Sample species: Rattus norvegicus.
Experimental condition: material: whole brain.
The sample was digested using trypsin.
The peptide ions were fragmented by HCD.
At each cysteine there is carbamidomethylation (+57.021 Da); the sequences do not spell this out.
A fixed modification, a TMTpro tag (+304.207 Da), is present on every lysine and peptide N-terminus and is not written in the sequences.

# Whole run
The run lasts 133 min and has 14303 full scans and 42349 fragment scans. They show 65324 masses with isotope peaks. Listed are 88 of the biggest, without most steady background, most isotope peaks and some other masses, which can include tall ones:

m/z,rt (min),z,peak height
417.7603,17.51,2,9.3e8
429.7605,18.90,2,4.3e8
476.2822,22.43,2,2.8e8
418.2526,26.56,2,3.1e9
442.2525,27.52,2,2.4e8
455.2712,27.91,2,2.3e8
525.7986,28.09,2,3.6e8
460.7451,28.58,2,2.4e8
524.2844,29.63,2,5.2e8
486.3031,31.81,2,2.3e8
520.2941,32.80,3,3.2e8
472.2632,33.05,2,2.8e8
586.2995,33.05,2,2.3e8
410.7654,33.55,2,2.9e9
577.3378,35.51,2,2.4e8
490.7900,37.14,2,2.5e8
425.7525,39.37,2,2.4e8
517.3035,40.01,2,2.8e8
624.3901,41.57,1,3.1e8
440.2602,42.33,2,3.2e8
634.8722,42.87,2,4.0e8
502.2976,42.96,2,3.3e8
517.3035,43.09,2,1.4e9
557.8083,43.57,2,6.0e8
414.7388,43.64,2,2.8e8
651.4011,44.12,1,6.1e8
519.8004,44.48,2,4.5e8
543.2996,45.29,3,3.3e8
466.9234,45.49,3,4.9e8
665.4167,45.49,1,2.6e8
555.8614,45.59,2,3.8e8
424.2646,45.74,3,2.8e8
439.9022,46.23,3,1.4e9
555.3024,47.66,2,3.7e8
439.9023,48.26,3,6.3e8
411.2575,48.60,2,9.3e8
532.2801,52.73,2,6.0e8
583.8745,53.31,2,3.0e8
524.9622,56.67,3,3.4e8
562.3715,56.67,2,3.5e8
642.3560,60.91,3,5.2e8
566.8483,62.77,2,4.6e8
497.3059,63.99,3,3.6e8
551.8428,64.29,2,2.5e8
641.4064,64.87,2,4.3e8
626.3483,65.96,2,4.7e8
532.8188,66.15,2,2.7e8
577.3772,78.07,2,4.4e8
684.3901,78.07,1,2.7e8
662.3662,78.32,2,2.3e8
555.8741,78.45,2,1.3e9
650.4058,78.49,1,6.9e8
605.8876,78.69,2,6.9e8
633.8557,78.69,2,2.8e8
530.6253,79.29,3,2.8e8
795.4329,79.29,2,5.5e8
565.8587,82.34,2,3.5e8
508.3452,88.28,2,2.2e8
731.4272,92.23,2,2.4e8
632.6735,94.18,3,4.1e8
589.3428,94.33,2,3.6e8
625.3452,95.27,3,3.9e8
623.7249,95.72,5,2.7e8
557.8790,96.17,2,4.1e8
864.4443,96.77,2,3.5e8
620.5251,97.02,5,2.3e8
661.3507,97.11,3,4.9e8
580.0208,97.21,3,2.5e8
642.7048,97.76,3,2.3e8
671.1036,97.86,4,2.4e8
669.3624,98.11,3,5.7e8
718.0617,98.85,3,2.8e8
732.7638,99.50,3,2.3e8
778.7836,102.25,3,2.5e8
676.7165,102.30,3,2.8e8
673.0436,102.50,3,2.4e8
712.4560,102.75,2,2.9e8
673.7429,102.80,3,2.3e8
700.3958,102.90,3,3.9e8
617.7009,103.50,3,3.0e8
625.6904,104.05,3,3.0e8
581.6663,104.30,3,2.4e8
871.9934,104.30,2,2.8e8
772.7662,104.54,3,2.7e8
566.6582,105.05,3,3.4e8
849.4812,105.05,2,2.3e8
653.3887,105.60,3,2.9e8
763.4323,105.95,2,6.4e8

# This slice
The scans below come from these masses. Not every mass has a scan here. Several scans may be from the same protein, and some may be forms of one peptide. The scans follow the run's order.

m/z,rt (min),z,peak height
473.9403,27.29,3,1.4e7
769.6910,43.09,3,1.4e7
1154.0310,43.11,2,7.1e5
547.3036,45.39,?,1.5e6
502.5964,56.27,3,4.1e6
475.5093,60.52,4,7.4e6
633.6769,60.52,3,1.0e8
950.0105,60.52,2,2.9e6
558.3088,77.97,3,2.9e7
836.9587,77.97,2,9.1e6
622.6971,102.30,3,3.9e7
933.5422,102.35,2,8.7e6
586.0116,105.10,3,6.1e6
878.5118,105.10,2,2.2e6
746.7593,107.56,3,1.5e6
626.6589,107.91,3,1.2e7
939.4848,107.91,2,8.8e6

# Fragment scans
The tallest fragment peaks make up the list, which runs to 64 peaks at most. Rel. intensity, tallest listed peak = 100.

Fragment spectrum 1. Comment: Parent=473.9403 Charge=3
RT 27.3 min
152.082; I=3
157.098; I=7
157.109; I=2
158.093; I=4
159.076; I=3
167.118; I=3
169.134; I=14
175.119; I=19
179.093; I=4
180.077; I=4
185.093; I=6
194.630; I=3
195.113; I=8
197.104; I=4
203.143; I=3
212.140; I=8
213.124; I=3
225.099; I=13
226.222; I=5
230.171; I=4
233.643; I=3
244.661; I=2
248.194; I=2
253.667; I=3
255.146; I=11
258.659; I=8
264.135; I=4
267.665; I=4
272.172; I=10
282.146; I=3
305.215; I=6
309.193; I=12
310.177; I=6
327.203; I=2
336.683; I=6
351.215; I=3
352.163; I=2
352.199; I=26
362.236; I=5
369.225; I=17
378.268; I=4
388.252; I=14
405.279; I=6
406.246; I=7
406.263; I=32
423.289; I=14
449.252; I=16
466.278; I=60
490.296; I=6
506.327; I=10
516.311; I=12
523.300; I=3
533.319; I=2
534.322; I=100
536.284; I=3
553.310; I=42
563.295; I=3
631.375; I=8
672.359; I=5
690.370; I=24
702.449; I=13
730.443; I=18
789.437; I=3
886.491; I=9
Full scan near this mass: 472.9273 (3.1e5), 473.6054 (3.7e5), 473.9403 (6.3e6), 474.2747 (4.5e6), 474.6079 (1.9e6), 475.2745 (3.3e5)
Matched peaks:
- SP-CO internal, 157.10
- y1-H2O, 157.11
- y1-NH3, 158.09
- PP-CO internal, 167.12
- y1, 175.12
- SP internal, 185.09
- PP internal, 195.11
- HS-CO internal, 197.10
- HS internal, 225.10
- y4(2+), 233.64
- y2-NH3, 255.15
- SPP-H2O internal, 264.14
- y2, 272.17
- SPP internal, 282.15
- tag ion, 305.22
- y6-H2O(2+), 336.68
- y3-H2O, 351.22
- y3-NH3, 352.20
- y3, 369.23
- a1, 378.27
- b1, 406.26
- y4-NH3, 449.25
- y4, 466.28
- a2, 506.33
- b2-H2O, 516.31
- b2, 534.32
- y5-NH3, 536.28
- y5, 553.31
- b3, 631.38
- y6-H2O, 672.36
- y6, 690.37
- a4, 702.45
- b4, 730.44
- y7, 789.44
- y8, 886.49
Plausible peptides:
#1 TQPVHSPPPR (prob. 0.99)
Source protein: Neural cell adhesion molecule 1 (Ncam1, A0A0G2K0M8)

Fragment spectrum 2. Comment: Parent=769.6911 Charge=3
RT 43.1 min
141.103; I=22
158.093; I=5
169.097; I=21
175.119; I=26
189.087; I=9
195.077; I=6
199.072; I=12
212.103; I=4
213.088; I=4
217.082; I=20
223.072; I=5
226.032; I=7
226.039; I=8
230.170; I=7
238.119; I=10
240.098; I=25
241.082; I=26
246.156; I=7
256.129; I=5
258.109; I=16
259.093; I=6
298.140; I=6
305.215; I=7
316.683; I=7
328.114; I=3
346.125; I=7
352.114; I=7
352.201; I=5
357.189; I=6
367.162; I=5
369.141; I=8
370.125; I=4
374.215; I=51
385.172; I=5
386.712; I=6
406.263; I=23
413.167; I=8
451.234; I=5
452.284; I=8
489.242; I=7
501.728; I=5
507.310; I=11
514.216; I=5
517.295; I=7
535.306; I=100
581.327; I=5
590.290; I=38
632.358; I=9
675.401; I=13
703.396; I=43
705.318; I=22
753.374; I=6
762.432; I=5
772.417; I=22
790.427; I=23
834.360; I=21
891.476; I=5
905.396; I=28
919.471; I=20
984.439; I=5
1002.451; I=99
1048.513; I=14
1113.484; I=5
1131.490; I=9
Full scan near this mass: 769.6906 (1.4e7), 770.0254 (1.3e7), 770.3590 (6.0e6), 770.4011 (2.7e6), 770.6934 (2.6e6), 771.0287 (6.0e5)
Matched peaks:
- PA-CO internal, 141.10
- y1-NH3, 158.09
- PA internal, 169.10
- y1, 175.12
- SE-CO internal, 189.09
- SE-H2O internal, 199.07
- SE internal, 217.08
- PAS-H2O internal, 238.12
- EQ-H2O internal, 240.10
- EE-H2O internal, 241.08
- y2, 246.16
- PAS internal, 256.13
- EQ internal, 258.11
- EE internal, 259.09
- EPA internal, 298.14
- tag ion, 305.22
- SEE-H2O internal, 328.11
- SEE internal, 346.13
- y3-NH3, 357.19
- y3, 374.22
- EPAS internal, 385.17
- b1, 406.26
- PAED internal, 413.17
- y4, 489.24
- y9(2+), 501.73
- a2, 507.31
- PASEE internal, 514.22
- b2-H2O, 517.30
- b2, 535.31
- y5, 590.29
- b3, 632.36
- a4, 675.40
- b4, 703.40
- y6, 705.32
- a5, 762.43
- b5-H2O, 772.42
- b5, 790.43
- y7, 834.36
- a6, 891.48
- y8, 905.40
- b6, 919.47
- y9-H2O, 984.44
- y9, 1002.45
- b7, 1048.51
- y10-H2O, 1113.48
- y10, 1131.49
Plausible peptides:
#1 TEPASEEQEPAEDTDQAR (prob. 0.99)
Source protein: A-kinase anchor protein 12 (Akap12, Q5QD51)

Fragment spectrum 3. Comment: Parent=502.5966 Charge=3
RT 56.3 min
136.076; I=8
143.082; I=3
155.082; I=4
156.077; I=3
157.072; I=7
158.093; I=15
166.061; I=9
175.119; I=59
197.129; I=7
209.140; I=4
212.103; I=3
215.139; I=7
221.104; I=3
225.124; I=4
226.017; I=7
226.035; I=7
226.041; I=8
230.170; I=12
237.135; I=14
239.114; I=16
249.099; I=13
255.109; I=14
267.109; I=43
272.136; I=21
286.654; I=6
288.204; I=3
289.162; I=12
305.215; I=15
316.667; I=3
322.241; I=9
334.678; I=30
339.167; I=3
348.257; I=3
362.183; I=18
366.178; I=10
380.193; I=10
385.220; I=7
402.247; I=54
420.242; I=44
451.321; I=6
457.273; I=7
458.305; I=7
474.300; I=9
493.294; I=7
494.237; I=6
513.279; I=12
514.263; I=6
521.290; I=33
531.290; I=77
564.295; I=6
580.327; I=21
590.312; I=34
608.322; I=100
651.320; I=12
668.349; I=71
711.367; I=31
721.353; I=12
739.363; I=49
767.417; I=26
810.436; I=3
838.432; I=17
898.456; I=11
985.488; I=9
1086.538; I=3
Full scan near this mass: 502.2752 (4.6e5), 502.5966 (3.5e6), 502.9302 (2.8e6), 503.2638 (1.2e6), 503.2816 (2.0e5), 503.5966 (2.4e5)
Matched peaks:
- y1-NH3, 158.09
- y1, 175.12
- VH-CO internal, 209.14
- VH internal, 237.14
- HE-CO internal, 239.11
- HE-H2O internal, 249.10
- HE internal, 267.11
- y2-NH3, 272.14
- y2, 289.16
- tag ion, 305.22
- y5(2+), 334.68
- HEL-H2O internal, 362.18
- VHE internal, 366.18
- HEL internal, 380.19
- y3-NH3, 385.22
- y3, 402.25
- b1, 420.24
- a2, 493.29
- HELN internal, 494.24
- y4-H2O, 513.28
- y4-NH3, 514.26
- b2, 521.29
- y4, 531.29
- a3, 580.33
- b3-H2O, 590.31
- b3, 608.32
- y5-NH3, 651.32
- y5, 668.35
- a4, 711.37
- b4-H2O, 721.35
- b4, 739.36
- y6, 767.42
- a5, 810.44
- b5, 838.43
- y7, 898.46
- y8, 985.49
- y9, 1086.54
Plausible peptides:
#1 DTSMVHELNR (prob. 0.99)
Source protein: Sec61, alpha subunit 2 (S. cerevisiae) (Predicted) (Sec61a2_predicted, A6JLY0)

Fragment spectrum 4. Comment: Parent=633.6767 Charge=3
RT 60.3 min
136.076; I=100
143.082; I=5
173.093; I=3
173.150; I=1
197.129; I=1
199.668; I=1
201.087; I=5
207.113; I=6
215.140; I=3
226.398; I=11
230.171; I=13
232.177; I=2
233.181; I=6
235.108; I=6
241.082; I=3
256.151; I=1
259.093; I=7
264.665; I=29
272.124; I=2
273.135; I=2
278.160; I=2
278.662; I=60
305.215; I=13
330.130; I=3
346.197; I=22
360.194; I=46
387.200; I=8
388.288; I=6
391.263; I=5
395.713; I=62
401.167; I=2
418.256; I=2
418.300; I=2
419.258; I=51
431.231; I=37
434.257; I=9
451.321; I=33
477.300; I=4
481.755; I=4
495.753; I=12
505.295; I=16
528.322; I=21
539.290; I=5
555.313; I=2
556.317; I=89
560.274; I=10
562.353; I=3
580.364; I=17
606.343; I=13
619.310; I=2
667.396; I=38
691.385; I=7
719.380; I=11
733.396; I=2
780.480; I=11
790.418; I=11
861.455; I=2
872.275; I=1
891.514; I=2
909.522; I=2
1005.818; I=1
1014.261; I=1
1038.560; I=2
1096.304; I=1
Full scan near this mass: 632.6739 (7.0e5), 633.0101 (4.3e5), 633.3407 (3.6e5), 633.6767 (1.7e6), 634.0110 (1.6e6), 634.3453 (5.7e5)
Matched peaks:
- immonium Y, 136.08
- AA internal, 143.08
- AE-CO internal, 173.09
- AE internal, 201.09
- YA-CO internal, 207.11
- YA internal, 235.11
- EE-H2O internal, 241.08
- EE internal, 259.09
- AAE internal, 272.12
- b2(2+), 278.66
- tag ion, 305.22
- AEE internal, 330.13
- b3(2+), 360.19
- b4-NH3(2+), 387.20
- a1, 391.26
- b4(2+), 395.71
- AAEE internal, 401.17
- b1, 419.26
- b5(2+), 431.23
- y1, 451.32
- b6(2+), 495.75
- a2, 528.32
- b2-NH3, 539.29
- b2, 556.32
- b7(2+), 560.27
- y2-H2O, 562.35
- y2, 580.36
- y3, 667.40
- a3, 691.39
- b3, 719.38
- y4, 780.48
- b4, 790.42
- b5, 861.46
- y5-H2O, 891.51
- y5, 909.52
- y6, 1038.56
Plausible peptides:
#1 NHYAAEEISEK (prob. 0.99)
Source protein: Spectrin beta chain, non-erythrocytic 2 (Sptbn2, Q9QWN8)

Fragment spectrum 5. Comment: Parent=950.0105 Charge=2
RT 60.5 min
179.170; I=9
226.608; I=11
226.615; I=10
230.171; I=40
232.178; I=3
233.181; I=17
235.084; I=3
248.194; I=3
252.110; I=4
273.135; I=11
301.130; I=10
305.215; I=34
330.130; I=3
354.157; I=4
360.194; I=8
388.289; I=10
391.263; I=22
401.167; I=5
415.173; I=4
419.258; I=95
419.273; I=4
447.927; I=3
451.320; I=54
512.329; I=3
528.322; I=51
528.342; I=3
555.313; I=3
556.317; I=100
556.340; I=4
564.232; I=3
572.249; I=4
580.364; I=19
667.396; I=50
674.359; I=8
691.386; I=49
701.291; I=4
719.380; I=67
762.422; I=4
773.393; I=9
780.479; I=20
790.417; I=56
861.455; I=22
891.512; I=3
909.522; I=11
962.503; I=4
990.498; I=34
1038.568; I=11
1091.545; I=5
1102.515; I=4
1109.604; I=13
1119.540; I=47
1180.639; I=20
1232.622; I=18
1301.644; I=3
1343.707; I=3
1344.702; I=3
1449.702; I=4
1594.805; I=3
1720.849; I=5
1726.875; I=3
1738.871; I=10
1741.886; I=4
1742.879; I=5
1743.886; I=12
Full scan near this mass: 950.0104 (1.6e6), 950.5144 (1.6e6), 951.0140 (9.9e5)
The same neutral mass as scan 4, at another charge and at about the same time. The peaks in common include scan 4's b4, b5, y1, y2, y3, y4, y5 and y6.
Matched peaks:
- HY-CO internal, 273.14
- HY internal, 301.13
- tag ion, 305.22
- AEE internal, 330.13
- a1, 391.26
- AAEE internal, 401.17
- b1, 419.26
- y1, 451.32
- a2, 528.32
- b2, 556.32
- y2, 580.36
- y3, 667.40
- a3, 691.39
- b3, 719.38
- a4, 762.42
- b4-NH3, 773.39
- y4, 780.48
- b4, 790.42
- b5, 861.46
- y5-H2O, 891.51
- y5, 909.52
- a6, 962.50
- b6, 990.50
- y6, 1038.57
- a7, 1091.55
- b7-NH3, 1102.52
- y7, 1109.60
- b7, 1119.54
- y8, 1180.64
- b8, 1232.62
- b9-H2O, 1301.64
- y9, 1343.71
- y9+i, 1344.70
Plausible peptides:
#1 NHYAAEEISEK (prob. 0.99)
Source protein: Spectrin beta chain, non-erythrocytic 2 (Sptbn2, Q9QWN8)

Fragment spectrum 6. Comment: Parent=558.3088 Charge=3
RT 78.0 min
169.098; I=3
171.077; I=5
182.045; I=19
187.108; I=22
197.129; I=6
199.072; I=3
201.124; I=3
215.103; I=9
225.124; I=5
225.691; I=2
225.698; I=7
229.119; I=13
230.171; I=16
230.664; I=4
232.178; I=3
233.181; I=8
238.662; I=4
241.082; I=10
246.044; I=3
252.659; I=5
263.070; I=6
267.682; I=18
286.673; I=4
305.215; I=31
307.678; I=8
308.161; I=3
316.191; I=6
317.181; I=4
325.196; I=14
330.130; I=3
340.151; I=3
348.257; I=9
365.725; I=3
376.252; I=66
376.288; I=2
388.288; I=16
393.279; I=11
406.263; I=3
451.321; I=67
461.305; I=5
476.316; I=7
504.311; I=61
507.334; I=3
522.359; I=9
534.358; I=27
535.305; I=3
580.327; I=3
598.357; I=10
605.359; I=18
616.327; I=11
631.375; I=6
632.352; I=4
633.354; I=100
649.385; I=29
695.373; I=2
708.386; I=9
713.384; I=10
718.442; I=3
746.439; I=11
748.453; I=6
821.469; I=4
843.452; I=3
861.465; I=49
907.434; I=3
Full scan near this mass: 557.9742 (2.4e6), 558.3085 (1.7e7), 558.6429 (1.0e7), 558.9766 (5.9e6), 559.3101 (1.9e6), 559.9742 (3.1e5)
Matched peaks:
- DV-CO internal, 187.11
- LD-CO internal, 201.12
- DV internal, 215.10
- LD internal, 229.12
- DM[+15.9949] internal, 263.07
- tag ion, 305.22
- DVD internal, 330.13
- a1, 348.26
- b1, 376.25
- y1, 451.32
- a2, 476.32
- b2, 504.31
- y2-CH4SO, 534.36
- y2, 598.36
- a3, 605.36
- b3-NH3, 616.33
- b3, 633.35
- y3-CH4SO, 649.39
- y3-H2O, 695.37
- y3, 713.38
- a4, 718.44
- b4, 746.44
- y4-CH4SO, 748.45
- b5-H2O, 843.45
- b5, 861.47
Plausible peptides:
#1 AQELDVDM[+15.9949]K (prob. 0.99)
Source protein: NADH dehydrogenase [ubiquinone] iron-sulfur protein 8, mitochondrial (Ndufs8, A0A8I6AL00)

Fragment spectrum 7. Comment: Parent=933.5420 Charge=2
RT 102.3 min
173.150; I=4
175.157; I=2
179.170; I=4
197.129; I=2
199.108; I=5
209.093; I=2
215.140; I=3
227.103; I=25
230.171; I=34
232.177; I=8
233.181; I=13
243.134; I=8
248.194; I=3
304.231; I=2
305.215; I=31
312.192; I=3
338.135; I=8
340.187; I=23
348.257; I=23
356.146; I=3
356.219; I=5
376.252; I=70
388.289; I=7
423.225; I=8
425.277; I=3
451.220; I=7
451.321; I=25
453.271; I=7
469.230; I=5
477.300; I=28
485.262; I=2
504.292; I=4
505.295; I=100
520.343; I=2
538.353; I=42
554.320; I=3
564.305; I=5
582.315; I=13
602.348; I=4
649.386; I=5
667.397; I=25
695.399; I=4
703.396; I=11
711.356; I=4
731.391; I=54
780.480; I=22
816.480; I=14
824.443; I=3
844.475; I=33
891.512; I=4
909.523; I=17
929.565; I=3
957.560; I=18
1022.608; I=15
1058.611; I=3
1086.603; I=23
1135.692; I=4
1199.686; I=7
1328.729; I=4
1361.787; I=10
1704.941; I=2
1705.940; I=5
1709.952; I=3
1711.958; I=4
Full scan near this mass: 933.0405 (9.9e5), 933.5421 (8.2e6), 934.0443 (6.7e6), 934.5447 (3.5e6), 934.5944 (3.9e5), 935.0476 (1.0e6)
Matched peaks:
- EP-CO internal, 199.11
- EP-H2O internal, 209.09
- EI-CO internal, 215.14
- EP internal, 227.10
- EI internal, 243.13
- tag ion, 305.22
- EPE-H2O internal, 338.14
- PEI internal, 340.19
- a1, 348.26
- EPE internal, 356.15
- EIL internal, 356.22
- b1, 376.25
- y1, 451.32
- PEIL internal, 453.27
- EPEI internal, 469.23
- a2, 477.30
- EILE internal, 485.26
- b2, 505.30
- y2-H2O, 520.34
- y2, 538.35
- PEILE internal, 582.32
- b3, 602.35
- y3-H2O, 649.39
- y3, 667.40
- PEILEL internal, 695.40
- a4, 703.40
- b4, 731.39
- y4, 780.48
- a5, 816.48
- b5, 844.48
- y5-H2O, 891.51
- y5, 909.52
- a6, 929.57
- b6, 957.56
- y6, 1022.61
- a7, 1058.61
- b7, 1086.60
- y7, 1135.69
- b8, 1199.69
- b9, 1328.73
- y9, 1361.79
Plausible peptides:
#1 AEPEILELESK (prob. 0.99)
Source protein: A-kinase anchor protein 12 (Akap12, Q5QD51)

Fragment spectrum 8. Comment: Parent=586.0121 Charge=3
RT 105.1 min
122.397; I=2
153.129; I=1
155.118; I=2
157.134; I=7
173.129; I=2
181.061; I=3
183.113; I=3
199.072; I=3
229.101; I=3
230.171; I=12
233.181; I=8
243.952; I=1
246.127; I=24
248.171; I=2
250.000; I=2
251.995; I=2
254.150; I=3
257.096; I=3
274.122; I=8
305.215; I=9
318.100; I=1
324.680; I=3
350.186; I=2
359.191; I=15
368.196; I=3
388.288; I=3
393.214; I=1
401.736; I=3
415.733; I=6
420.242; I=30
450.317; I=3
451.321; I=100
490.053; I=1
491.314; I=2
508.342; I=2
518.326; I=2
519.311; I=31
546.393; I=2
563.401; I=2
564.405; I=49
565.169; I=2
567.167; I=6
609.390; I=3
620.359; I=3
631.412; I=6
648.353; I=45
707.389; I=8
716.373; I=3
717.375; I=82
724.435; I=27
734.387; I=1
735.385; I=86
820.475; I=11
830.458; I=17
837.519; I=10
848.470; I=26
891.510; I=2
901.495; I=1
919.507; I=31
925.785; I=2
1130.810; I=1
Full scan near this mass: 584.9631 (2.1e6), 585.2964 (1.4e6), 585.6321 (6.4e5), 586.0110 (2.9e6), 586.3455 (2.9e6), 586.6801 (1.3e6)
Matched peaks:
- LC-CO internal, 246.13
- LC internal, 274.12
- tag ion, 305.22
- b1, 420.24
- y1, 451.32
- a2, 491.31
- b2, 519.31
- y2-H2O, 546.39
- y2, 564.41
- a3, 620.36
- b3, 648.35
- a4, 707.39
- b4-H2O, 717.38
- y3, 724.44
- b4, 735.39
- a5, 820.48
- b5-H2O, 830.46
- y4, 837.52
- b5, 848.47
- a6, 891.51
- b6-H2O, 901.50
- b6, 919.51
Plausible peptides:
#1 DVESLALCLK (prob. 0.99)
Source protein: Fatty-acid amide hydrolase 1 (Faah, P97612)

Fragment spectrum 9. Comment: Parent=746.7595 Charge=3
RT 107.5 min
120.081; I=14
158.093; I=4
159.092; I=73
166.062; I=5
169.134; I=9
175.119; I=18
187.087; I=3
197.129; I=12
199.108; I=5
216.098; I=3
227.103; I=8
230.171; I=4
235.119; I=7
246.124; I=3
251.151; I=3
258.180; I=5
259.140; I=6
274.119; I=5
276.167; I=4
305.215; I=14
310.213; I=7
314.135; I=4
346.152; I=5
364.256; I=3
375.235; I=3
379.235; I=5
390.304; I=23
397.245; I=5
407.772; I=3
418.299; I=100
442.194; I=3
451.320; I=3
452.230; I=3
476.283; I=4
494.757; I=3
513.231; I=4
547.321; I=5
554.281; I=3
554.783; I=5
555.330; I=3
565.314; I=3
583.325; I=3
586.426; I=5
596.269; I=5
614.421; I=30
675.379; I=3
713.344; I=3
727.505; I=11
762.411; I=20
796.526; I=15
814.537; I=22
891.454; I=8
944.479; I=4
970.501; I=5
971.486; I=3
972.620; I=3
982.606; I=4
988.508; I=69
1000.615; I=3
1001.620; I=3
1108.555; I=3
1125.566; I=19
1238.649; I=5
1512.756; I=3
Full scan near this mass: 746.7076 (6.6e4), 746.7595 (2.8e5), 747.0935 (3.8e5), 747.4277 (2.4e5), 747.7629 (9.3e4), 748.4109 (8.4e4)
Matched peaks:
- y1-NH3, 158.09
- immonium W, 159.09
- PV-CO internal, 169.13
- y1, 175.12
- PV internal, 197.13
- PE-CO internal, 199.11
- SQ internal, 216.10
- PE internal, 227.10
- HP internal, 235.12
- SW-CO internal, 246.12
- IH internal, 251.15
- y2-NH3, 259.14
- SW internal, 274.12
- y2, 276.17
- tag ion, 305.22
- PVL internal, 310.21
- PES internal, 314.14
- y3, 375.24
- a1, 390.30
- PVLS internal, 397.25
- b1, 418.30
- PESQ internal, 442.19
- y4, 476.28
- y9(2+), 494.76
- PESQA internal, 513.23
- y5, 547.32
- y10-H2O(2+), 554.28
- PVLSW internal, 583.33
- a3, 586.43
- b3, 614.42
- y6, 675.38
- b4, 727.51
- y7, 762.41
- b5-H2O, 796.53
- b5, 814.54
- y8, 891.45
- y9-H2O, 970.50
- y9-NH3, 971.49
- a6, 972.62
- b6-H2O, 982.61
- y9, 988.51
- b6, 1000.62
- b6+i, 1001.62
- y10, 1125.57
- y11, 1238.65
Plausible peptides:
#1 IPVLSWIHPESQATVTR (prob. 0.99)
Source protein: Phosphatidylinositol-3,5-bisphosphate 3-phosphatase MTMR2 (Mtmr2, A6JN73)

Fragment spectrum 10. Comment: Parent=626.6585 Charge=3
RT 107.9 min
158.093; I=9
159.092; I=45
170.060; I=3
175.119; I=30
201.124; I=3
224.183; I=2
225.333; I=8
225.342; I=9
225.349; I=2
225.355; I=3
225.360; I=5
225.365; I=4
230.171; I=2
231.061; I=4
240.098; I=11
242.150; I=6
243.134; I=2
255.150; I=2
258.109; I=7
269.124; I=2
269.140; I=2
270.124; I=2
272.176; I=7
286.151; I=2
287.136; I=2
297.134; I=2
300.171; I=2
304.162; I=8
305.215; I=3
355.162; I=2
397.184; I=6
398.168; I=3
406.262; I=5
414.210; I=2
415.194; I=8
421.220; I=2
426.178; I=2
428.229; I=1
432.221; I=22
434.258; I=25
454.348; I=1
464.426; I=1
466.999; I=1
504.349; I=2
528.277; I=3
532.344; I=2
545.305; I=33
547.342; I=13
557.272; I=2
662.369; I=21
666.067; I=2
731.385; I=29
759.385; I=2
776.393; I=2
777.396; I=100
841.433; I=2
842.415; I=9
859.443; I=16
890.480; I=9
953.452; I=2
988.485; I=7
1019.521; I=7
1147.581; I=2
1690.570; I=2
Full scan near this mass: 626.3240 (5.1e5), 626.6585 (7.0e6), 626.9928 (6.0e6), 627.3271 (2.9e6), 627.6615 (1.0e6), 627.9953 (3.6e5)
Matched peaks:
- y1-NH3, 158.09
- immonium W, 159.09
- y1, 175.12
- DD internal, 231.06
- EQ-H2O internal, 240.10
- IQ internal, 242.15
- LE internal, 243.13
- EQ internal, 258.11
- WI-CO internal, 272.18
- y2-H2O, 286.15
- y2-NH3, 287.14
- WI internal, 300.17
- y2, 304.16
- tag ion, 305.22
- a1, 406.26
- y3-H2O, 414.21
- y3-NH3, 415.19
- y6-H2O(2+), 421.22
- QWI internal, 428.23
- y3, 432.22
- b1, 434.26
- y4-NH3, 528.28
- y4, 545.31
- b2, 547.34
- LEQW internal, 557.27
- b3, 662.37
- y5, 731.39
- b4-H2O, 759.39
- b4, 777.40
- y6-H2O, 841.43
- y6-NH3, 842.42
- y6, 859.44
- b5, 890.48
- y7, 988.49
- b6, 1019.52
- b7, 1147.58
Plausible peptides:
#1 ELDDLEQWIQER (prob. 0.99)
Source protein: Spectrin beta chain, non-erythrocytic 2 (Sptbn2, Q9QWN8)

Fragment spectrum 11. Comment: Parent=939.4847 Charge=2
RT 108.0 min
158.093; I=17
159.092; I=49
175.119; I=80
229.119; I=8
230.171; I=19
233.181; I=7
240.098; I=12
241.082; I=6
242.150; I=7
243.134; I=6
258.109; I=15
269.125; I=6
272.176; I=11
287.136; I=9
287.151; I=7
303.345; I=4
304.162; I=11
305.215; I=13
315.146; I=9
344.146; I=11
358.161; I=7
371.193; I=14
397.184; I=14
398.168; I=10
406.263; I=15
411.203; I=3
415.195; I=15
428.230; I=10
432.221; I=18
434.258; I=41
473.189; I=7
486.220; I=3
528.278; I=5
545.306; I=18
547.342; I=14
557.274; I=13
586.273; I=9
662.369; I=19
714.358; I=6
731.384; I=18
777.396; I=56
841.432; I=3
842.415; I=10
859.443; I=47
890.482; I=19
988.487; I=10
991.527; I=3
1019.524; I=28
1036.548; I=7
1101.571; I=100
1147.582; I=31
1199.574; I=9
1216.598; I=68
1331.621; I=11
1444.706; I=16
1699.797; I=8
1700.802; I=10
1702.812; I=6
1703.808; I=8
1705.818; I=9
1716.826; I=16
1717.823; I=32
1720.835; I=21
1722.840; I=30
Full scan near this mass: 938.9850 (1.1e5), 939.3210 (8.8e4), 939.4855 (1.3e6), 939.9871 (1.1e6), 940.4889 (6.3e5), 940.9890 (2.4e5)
Same neutral mass as scan 10, in a different charge state and at about the same time. Recurring here: that scan's b7, y1, y2, y3, y4, y5, y6 and y7.
Matched peaks:
- y1-NH3, 158.09
- immonium W, 159.09
- y1, 175.12
- LD internal, 229.12
- EQ-H2O internal, 240.10
- IQ internal, 242.15
- LE internal, 243.13
- EQ internal, 258.11
- y2-NH3, 287.14
- QW-CO internal, 287.15
- y2, 304.16
- tag ion, 305.22
- QW internal, 315.15
- LDD internal, 344.15
- DLE internal, 358.16
- LEQ internal, 371.19
- a1, 406.26
- y3-NH3, 415.20
- QWI internal, 428.23
- y3, 432.22
- b1, 434.26
- DDLE internal, 473.19
- DLEQ internal, 486.22
- y4-NH3, 528.28
- y4, 545.31
- b2, 547.34
- LEQW internal, 557.27
- b3, 662.37
- y5-NH3, 714.36
- y5, 731.38
- b4, 777.40
- y6-H2O, 841.43
- y6-NH3, 842.42
- y6, 859.44
- b5, 890.48
- y7, 988.49
- a6, 991.53
- b6, 1019.52
- y8, 1101.57
- b7, 1147.58
- y9-NH3, 1199.57
- y9, 1216.60
- y10, 1331.62
- y11, 1444.71
Plausible peptides:
#1 ELDDLEQWIQER (prob. 0.99)
Source protein: Spectrin beta chain, non-erythrocytic 2 (Sptbn2, Q9QWN8)

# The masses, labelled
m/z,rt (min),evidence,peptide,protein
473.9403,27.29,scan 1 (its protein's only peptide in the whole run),TQPVHSPPPR,Ncam1 (rests on one peptide)
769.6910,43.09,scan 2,TEPASEEQEPAEDTDQAR,Akap12
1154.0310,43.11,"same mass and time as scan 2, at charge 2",TEPASEEQEPAEDTDQAR,Akap12
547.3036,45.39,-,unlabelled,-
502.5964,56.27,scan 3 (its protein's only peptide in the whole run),DTSMVHELNR,"Sec61, alpha subunit 2 (S. cerevisiae) (Predicted) (A6JLY0) (rests on one peptide)"
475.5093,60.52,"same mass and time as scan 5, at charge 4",NHYAAEEISEK,Sptbn2
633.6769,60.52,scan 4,NHYAAEEISEK,Sptbn2
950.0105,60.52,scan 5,NHYAAEEISEK,Sptbn2
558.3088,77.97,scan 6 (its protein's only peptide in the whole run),AQELDVDM[+15.9949]K,Ndufs8 (rests on one peptide)
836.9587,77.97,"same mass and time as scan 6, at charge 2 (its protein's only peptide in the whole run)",AQELDVDM[+15.9949]K,Ndufs8 (rests on one peptide)
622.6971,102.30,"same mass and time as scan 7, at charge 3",AEPEILELESK,Akap12
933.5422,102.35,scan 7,AEPEILELESK,Akap12
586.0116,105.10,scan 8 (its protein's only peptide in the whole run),DVESLALCLK,Faah (rests on one peptide)
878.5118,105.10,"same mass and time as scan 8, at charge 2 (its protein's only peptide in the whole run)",DVESLALCLK,Faah (rests on one peptide)
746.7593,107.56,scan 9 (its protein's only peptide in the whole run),IPVLSWIHPESQATVTR,Mtmr2 (rests on one peptide)
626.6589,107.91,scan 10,ELDDLEQWIQER,Sptbn2
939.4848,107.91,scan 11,ELDDLEQWIQER,Sptbn2

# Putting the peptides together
- Scans 2 and 7: 2 peptides of A-kinase anchor protein 12 (Akap12, Q5QD51). These scans cover residues 331-348 and 1492-1502 of its 1687 residues.
- Scans 4, 5, 10 and 11: 2 peptides of Spectrin beta chain, non-erythrocytic 2 (Sptbn2, Q9QWN8). These scans cover residues 1702-1713 and 1977-1987 of its 2388 residues.